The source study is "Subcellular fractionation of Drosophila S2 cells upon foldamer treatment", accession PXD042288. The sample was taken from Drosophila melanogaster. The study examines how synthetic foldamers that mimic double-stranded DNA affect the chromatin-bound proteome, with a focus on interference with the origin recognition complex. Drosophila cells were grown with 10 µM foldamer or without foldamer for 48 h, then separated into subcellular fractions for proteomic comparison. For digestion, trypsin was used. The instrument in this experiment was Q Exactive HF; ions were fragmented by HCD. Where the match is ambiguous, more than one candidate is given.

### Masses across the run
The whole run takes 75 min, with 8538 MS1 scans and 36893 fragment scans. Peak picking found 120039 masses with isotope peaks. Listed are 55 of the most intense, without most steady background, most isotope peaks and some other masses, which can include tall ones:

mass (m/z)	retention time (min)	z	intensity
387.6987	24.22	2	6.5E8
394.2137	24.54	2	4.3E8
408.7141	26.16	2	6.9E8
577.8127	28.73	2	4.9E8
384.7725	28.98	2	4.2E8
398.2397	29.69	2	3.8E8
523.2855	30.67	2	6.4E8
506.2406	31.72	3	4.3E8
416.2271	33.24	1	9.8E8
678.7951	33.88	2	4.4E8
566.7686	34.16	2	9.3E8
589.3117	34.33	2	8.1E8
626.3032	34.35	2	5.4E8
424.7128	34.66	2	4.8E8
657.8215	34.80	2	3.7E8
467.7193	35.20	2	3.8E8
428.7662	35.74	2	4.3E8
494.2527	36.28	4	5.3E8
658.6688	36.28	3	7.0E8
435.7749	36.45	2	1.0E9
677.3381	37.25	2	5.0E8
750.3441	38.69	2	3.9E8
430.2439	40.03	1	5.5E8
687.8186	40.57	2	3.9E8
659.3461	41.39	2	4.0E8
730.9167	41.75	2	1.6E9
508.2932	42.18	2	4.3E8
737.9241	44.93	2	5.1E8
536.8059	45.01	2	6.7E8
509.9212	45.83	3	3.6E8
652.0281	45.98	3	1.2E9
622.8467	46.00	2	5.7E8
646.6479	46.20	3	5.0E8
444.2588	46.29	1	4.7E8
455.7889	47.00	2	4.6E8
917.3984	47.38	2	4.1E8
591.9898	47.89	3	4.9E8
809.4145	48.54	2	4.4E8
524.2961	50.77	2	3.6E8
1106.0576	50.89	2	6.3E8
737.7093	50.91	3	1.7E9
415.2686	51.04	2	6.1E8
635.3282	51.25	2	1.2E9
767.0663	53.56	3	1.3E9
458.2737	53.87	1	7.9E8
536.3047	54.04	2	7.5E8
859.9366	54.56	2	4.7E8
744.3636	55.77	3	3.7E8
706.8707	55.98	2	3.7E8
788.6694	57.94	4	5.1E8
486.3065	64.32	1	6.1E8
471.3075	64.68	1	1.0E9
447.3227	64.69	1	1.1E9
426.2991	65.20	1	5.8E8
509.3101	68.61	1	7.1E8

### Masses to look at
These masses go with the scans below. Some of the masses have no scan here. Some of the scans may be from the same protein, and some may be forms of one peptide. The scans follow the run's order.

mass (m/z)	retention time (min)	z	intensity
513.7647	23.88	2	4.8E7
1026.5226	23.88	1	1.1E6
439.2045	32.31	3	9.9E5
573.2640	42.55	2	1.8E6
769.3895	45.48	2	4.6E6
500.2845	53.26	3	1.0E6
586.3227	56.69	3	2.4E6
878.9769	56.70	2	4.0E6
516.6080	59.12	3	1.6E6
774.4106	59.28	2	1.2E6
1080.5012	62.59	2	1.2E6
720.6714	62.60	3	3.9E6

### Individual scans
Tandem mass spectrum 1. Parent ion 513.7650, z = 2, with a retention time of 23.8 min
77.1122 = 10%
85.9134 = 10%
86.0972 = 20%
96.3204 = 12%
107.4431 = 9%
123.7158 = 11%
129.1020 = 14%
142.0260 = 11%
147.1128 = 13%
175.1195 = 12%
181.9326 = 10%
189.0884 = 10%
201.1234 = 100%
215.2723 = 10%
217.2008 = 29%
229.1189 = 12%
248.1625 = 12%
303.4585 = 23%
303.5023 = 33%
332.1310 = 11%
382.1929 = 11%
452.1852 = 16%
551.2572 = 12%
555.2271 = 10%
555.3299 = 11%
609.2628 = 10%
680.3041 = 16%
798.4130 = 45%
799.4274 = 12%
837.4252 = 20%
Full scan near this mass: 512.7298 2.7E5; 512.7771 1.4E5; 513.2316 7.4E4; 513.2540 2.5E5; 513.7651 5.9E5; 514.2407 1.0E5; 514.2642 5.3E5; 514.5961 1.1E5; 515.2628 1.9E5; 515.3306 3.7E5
Assignment: DIDQHAVTK (firm)
From: Small ribosomal subunit protein eS19A (RpS19a, P39018)
Fragment matches: 147.1128 y1 +K | 248.1625 y2 +T | 555.3299 y5 +HAV | 798.4130 y7 +DQ | 229.1189 b2 +DI | 609.2628 b5 +DQH | 680.3041 b6 +A | 129.1020 y1-H2O | 201.1234 a2 | 86.0972 L/I immonium

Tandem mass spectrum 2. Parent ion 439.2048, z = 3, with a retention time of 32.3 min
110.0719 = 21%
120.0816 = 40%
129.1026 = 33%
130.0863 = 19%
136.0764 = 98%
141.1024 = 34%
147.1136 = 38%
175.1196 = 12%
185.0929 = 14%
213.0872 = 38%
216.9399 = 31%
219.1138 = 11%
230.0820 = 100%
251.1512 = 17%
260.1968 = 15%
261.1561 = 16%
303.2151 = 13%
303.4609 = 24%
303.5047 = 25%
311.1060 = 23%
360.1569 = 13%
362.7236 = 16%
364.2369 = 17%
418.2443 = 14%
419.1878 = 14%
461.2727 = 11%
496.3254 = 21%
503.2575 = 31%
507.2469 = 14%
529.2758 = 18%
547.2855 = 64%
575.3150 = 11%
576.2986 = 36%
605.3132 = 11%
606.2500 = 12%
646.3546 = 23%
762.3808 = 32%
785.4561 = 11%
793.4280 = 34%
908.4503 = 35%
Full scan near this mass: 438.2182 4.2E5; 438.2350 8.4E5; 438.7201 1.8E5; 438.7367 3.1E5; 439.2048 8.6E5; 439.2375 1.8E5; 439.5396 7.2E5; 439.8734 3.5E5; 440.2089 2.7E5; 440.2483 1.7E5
Assignment: YM(ox)PDFVEDRK (firm)
From: Interferon-related developmental regulator 1 (Ifrd1, Q9VQI5)
Fragment matches: 147.1136 y1 +K | 303.2151 y2 +R | 418.2443 y3 +D | 547.2855 y4 +E | 646.3546 y5 +V | 793.4280 y6 +F | 908.4503 y7 +D | 503.2575 y8++ +P | 311.1060 b2 +YM(ox) | 129.1026 y1-H2O | 130.0863 y1-NH3 | 529.2758 y4-H2O | 185.0929 PD-CO internal | 213.0872 PD internal | 360.1569 PDF internal | 120.0816 F immonium | 136.0764 Y immonium

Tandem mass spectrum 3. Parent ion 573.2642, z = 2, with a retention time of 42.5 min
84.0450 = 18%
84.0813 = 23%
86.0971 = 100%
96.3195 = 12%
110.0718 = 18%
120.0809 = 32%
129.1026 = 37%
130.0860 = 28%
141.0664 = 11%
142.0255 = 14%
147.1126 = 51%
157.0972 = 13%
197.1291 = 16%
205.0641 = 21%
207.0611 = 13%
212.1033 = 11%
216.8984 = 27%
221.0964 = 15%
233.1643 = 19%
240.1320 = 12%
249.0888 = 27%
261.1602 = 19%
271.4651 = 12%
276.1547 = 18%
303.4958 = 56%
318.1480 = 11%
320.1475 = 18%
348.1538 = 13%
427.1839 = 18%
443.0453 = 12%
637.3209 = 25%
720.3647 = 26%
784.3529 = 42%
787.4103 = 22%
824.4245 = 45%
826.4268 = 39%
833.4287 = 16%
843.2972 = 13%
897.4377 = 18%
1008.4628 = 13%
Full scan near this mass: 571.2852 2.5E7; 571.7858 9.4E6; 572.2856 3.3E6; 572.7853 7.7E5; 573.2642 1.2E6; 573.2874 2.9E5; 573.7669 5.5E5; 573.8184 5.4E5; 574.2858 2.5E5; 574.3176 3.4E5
Assignment: M(ox)TLM(ox)DFVEK (firm)
From: Interferon-related developmental regulator 1 (Ifrd1, Q9VQI5)
Fragment matches: 147.1126 y1 +K | 276.1547 y2 +E | 637.3209 y5 +DFV | 784.3529 y6 +M(ox) | 897.4377 y7 +L | 249.0888 b2 +M(ox)T | 129.1026 y1-H2O | 130.0860 y1-NH3 | 221.0964 a2 | 84.0450 E-H2O immonium | 84.0813 K-NH3 immonium | 86.0971 L/I immonium | 120.0809 F immonium

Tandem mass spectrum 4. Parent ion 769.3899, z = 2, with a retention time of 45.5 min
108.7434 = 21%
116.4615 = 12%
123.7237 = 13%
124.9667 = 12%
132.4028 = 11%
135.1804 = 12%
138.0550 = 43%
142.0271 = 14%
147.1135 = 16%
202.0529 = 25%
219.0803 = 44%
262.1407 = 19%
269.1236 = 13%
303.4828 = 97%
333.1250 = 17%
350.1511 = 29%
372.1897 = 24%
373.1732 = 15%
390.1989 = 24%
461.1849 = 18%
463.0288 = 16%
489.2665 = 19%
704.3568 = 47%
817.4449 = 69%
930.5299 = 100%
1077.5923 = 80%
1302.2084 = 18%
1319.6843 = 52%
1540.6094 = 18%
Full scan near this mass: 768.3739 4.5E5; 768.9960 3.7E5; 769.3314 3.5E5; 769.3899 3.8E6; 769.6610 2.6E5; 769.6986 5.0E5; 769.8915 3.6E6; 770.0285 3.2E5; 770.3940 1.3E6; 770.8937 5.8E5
Assignment: AM(ox)NQFLLNTVQDK (firm)
From: Interferon-related developmental regulator 1 (Ifrd1, Q9VQI5)
Fragment matches: 147.1135 y1 +K | 262.1407 y2 +D | 390.1989 y3 +Q | 489.2665 y4 +V | 704.3568 y6 +NT | 817.4449 y7 +L | 930.5299 y8 +L | 1077.5923 y9 +F | 1319.6843 y11 +NQ | 219.0803 b2 +AM(ox) | 333.1250 b3 +N | 461.1849 b4 +Q | 372.1897 y3-H2O | 373.1732 y3-NH3 | 269.1236 b3-CH4SO

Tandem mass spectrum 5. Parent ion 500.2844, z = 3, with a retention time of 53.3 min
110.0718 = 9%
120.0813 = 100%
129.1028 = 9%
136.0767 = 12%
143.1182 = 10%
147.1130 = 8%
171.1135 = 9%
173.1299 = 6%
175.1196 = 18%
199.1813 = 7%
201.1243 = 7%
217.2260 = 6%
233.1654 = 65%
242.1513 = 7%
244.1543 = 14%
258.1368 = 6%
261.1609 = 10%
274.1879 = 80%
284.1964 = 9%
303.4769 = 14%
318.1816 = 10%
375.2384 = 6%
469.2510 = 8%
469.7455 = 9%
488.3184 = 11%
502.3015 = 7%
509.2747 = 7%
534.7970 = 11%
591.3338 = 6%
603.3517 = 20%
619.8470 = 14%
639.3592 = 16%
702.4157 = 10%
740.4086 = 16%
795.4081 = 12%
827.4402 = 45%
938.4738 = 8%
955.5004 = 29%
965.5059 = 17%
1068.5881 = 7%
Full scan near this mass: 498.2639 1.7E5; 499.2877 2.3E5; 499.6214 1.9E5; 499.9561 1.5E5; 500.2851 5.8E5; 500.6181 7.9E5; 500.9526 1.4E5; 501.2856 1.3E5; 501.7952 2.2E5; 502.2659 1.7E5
Assignment: FLGLLQSTHLDVR (firm)
From: Interferon-related developmental regulator 1 (Ifrd1, Q9VQI5)
Fragment matches: 175.1196 y1 +R | 274.1879 y2 +V | 502.3015 y4 +LD | 639.3592 y5 +H | 740.4086 y6 +T | 827.4402 y7 +S | 955.5004 y8 +Q | 1068.5881 y9 +L | 534.7970 y9++ | 591.3338 y10++ +L | 619.8470 y11++ +G | 261.1609 b2 +FL | 318.1816 b3 +G | 938.4738 y8-NH3 | 469.2510 y8-H2O++ | 469.7455 y8-NH3++ | 233.1654 a2 | 143.1182 LG-CO internal | 171.1135 LG internal | 242.1513 LQ internal | 284.1964 LGL internal | 110.0718 H immonium | 120.0813 F immonium
Probable second peptide in the scan: VPTPNVSVVDLTVR, 3+, precursor 499.29. Ions: 375.2384 y3 | 488.3184 y4 | 509.2747 b5 | 603.3517 y5 | 702.4157 y6

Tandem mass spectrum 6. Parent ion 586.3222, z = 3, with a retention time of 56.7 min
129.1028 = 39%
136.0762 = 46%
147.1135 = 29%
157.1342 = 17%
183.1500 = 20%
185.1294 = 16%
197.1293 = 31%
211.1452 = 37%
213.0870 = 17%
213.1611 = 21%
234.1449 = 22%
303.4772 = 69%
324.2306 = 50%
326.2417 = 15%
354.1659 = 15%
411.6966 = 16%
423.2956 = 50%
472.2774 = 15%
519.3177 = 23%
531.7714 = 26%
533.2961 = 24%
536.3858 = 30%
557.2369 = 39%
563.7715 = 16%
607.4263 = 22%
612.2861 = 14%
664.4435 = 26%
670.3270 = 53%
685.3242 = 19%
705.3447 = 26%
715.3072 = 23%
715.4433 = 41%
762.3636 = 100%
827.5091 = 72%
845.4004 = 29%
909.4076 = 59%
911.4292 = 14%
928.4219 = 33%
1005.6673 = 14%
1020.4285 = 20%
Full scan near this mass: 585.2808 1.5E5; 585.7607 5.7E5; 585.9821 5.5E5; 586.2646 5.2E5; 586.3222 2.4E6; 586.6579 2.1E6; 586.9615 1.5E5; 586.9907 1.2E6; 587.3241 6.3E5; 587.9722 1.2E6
Assignment: LAPLLVLQM(ox)GGDEGISK (firm)
From: Interferon-related developmental regulator 1 (Ifrd1, Q9VQI5)
Fragment matches: 147.1135 y1 +K | 234.1449 y2 +S | 533.2961 y5 +EGI | 705.3447 y7 +GD | 762.3636 y8 +G | 909.4076 y9 +M(ox) | 185.1294 b2 +LA | 607.4263 b6 | 129.1028 y1-H2O | 845.4004 y9-CH4SO | 1020.4285 y10-NH3 | 157.1342 a2 | 324.2306 PLL internal | 423.2956 PLLV internal | 536.3858 PLLVL internal | 664.4435 PLLVLQ internal

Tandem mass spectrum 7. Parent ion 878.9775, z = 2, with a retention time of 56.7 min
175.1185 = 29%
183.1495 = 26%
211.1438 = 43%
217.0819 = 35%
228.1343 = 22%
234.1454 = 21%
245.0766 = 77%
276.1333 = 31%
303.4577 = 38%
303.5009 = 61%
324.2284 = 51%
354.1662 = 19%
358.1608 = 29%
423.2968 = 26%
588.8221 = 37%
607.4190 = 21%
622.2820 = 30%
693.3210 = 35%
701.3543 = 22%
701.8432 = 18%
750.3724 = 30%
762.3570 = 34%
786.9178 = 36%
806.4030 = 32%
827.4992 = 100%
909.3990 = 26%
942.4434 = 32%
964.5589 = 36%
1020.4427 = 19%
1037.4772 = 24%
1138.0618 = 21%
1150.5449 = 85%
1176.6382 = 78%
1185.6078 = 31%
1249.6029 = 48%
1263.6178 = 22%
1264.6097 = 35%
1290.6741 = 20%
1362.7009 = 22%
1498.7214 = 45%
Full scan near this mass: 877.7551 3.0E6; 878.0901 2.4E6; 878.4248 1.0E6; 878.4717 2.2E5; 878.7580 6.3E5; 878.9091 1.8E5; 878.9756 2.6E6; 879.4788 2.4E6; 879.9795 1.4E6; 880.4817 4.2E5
Same neutral mass as scan 6, at another charge and at about the same time. Shared peaks include scan 6's b6, y2, y8 and y9.
Assignment: LAPLLVLQM(ox)GGDEGISK (firm)
From: Interferon-related developmental regulator 1 (Ifrd1, Q9VQI5)
Fragment matches: 234.1454 y2 +SK | 762.3570 y8 | 909.3990 y9 +M(ox) | 1037.4772 y10 +Q | 1150.5449 y11 +L | 1249.6029 y12 +V | 1362.7009 y13 +L | 786.9178 y15++ +PL | 607.4190 b6 | 1020.4427 y10-NH3 | 1185.6078 y12-CH4SO | 324.2284 PLL internal | 423.2968 PLLV internal
Probable second peptide in the scan: DEIFQVQWSPHNETILASSGTDR, 3+, precursor 877.42. Ions: 175.1185 y1 | 245.0766 b2 | 358.1608 b3 | 622.2820 y6 | 693.3210 y7 | 806.4030 y8 | 1263.6178 y12

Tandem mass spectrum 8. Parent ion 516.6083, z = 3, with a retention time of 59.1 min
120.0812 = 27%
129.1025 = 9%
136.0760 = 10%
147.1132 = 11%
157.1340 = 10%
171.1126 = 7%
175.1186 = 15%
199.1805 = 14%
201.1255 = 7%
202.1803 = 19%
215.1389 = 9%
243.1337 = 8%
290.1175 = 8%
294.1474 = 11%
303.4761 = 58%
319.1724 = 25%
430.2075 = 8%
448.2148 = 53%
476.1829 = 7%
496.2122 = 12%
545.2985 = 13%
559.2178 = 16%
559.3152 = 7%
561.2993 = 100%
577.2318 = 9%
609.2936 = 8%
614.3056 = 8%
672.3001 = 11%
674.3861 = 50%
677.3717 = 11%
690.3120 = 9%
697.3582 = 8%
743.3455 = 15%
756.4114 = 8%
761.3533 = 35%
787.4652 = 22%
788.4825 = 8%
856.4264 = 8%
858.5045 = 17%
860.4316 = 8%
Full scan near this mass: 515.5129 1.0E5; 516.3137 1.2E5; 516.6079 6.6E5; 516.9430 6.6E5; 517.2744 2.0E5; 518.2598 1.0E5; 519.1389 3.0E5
Assignment: M(ox)AAGETIALILESGR (firm)
From: Interferon-related developmental regulator 1 (Ifrd1, Q9VQI5)
Fragment matches: 175.1186 y1 +R | 319.1724 y3 +SG | 448.2148 y4 +E | 561.2993 y5 +L | 674.3861 y6 +I | 787.4652 y7 +L | 858.5045 y8 +A | 290.1175 b3 +M(ox)AA | 476.1829 b5 +GE | 577.2318 b6 +T | 690.3120 b7 +I | 761.3533 b8 +A | 430.2075 y4-H2O | 559.2178 b6-H2O | 672.3001 b7-H2O | 743.3455 b8-H2O | 856.4264 b9-H2O | 215.1389 TI internal | 243.1337 LE internal

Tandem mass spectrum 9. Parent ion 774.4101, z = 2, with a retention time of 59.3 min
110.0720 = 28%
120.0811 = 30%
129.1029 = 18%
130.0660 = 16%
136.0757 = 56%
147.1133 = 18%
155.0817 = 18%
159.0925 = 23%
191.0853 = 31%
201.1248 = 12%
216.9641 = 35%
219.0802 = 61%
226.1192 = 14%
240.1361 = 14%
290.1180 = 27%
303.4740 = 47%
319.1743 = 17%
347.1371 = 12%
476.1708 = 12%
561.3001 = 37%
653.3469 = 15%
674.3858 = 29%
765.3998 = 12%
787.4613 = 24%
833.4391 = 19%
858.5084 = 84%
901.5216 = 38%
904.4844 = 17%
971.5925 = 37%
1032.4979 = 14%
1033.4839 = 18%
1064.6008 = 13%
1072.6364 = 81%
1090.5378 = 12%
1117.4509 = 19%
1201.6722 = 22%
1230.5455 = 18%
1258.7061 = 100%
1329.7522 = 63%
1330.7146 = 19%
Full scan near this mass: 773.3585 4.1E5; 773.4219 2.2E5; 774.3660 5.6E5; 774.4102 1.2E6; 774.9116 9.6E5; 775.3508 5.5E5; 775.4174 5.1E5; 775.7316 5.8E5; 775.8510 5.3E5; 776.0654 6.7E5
The same neutral mass as scan 8, in a different charge state and at about the same time. Shared peaks include scan 8's b3, y3, y5, y6, y7 and y8.
Assignment: M(ox)AAGETIALILESGR (firm)
From: Interferon-related developmental regulator 1 (Ifrd1, Q9VQI5)
Fragment matches: 319.1743 y3 +SGR | 561.3001 y5 +LE | 674.3858 y6 +I | 787.4613 y7 +L | 858.5084 y8 +A | 971.5925 y9 +I | 1072.6364 y10 +T | 1201.6722 y11 +E | 1258.7061 y12 +G | 1329.7522 y13 +A | 219.0802 b2 +M(ox)A | 290.1180 b3 +A | 347.1371 b4 +G | 155.0817 b2-CH4SO | 226.1192 b3-CH4SO | 191.0853 a2 | 765.3998 p-H2O++

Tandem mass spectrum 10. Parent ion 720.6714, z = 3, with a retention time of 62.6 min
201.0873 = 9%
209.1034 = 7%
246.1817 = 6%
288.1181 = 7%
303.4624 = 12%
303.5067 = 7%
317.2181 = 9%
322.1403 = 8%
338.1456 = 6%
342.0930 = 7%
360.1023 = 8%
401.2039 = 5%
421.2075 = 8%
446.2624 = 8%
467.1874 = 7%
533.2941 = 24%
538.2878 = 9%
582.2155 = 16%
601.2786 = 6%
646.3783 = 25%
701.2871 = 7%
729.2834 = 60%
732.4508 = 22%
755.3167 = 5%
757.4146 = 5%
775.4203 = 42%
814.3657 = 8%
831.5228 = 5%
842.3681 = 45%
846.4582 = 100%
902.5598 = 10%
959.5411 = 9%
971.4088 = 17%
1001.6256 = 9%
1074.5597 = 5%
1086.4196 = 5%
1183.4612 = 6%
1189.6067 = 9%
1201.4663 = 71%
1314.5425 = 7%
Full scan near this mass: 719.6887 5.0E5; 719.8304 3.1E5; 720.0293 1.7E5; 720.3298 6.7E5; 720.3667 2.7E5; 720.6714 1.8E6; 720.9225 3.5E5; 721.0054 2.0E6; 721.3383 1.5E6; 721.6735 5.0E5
Assignment: AHEEDFLEDDIAELSEAVK (firm)
From: Interferon-related developmental regulator 1 (Ifrd1, Q9VQI5)
Fragment matches: 246.1817 y2 +VK | 317.2181 y3 +A | 446.2624 y4 +E | 533.2941 y5 +S | 646.3783 y6 +L | 775.4203 y7 +E | 846.4582 y8 +A | 959.5411 y9 +I | 1074.5597 y10 +D | 1189.6067 y11 +D | 209.1034 b2 +AH | 338.1456 b3 +E | 467.1874 b4 +E | 582.2155 b5 +D | 729.2834 b6 +F | 842.3681 b7 +L | 971.4088 b8 +E | 1201.4663 b10 +DD | 1314.5425 b11 +I | 814.3657 b14++ +AEL | 757.4146 y7-H2O | 1183.4612 b10-H2O | 701.2871 a6 | 201.0873 AE internal | 288.1181 SEA internal | 342.0930 EDD-H2O internal | 360.1023 EDD internal | 401.2039 AELS internal

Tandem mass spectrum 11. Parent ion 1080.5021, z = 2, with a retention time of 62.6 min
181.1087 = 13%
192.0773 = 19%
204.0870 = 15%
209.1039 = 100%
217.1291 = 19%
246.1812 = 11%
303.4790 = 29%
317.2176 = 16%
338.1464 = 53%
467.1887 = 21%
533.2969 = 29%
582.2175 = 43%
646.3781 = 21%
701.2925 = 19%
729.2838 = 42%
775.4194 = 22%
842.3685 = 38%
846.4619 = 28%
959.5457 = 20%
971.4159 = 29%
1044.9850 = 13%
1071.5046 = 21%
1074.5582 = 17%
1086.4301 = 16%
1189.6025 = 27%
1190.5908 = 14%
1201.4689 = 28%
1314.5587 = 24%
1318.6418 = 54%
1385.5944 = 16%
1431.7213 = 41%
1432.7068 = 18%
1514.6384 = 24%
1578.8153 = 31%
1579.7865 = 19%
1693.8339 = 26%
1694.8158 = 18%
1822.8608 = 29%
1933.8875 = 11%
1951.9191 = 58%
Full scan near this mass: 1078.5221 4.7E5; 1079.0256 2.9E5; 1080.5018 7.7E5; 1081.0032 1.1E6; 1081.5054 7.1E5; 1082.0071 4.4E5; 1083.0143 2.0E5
The same neutral mass as scan 10, in a different charge state and at about the same time. The peaks in common include scan 10's y3, y5, y6, y7, y8, y9, y10 and y11.
Assignment: AHEEDFLEDDIAELSEAVK (firm)
From: Interferon-related developmental regulator 1 (Ifrd1, Q9VQI5)
Fragment matches: 246.1812 y2 +VK | 317.2176 y3 +A | 533.2969 y5 +SE | 646.3781 y6 +L | 775.4194 y7 +E | 846.4619 y8 +A | 959.5457 y9 +I | 1074.5582 y10 +D | 1189.6025 y11 +D | 1318.6418 y12 +E | 1431.7213 y13 +L | 1578.8153 y14 +F | 1693.8339 y15 +D | 1822.8608 y16 +E | 1951.9191 y17 +E | 1044.9850 y18++ +H | 209.1039 b2 +AH | 338.1464 b3 +E | 467.1887 b4 +E | 582.2175 b5 +D | 729.2838 b6 +F | 842.3685 b7 +L | 971.4159 b8 +E | 1086.4301 b9 +D | 1201.4689 b10 +D | 1314.5587 b11 +I | 1385.5944 b12 +A | 1514.6384 b13 +E | 1933.8875 y17-H2O | 181.1087 a2 | 701.2925 a6 | 1071.5046 p-H2O++

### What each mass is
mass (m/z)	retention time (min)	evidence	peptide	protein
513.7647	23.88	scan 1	DIDQHAVTK	RpS19a
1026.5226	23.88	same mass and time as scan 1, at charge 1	DIDQHAVTK	RpS19a
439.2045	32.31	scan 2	YM(ox)PDFVEDRK	Ifrd1
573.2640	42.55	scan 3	M(ox)TLM(ox)DFVEK	Ifrd1
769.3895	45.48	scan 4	AM(ox)NQFLLNTVQDK	Ifrd1
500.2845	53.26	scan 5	FLGLLQSTHLDVR	Ifrd1
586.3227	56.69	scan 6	LAPLLVLQM(ox)GGDEGISK	Ifrd1
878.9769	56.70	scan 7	LAPLLVLQM(ox)GGDEGISK	Ifrd1
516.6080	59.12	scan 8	M(ox)AAGETIALILESGR	Ifrd1
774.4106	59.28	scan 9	M(ox)AAGETIALILESGR	Ifrd1
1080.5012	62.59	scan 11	AHEEDFLEDDIAELSEAVK	Ifrd1
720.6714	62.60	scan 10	AHEEDFLEDDIAELSEAVK	Ifrd1

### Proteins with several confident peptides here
- Scans 2, 3, 4, 5, 6, 7, 8, 9, 10 and 11: 7 peptides of Interferon-related developmental regulator 1 (Ifrd1, Q9VQI5). These scans cover residues 85-103, 119-148 and 246-292 of its 425 residues.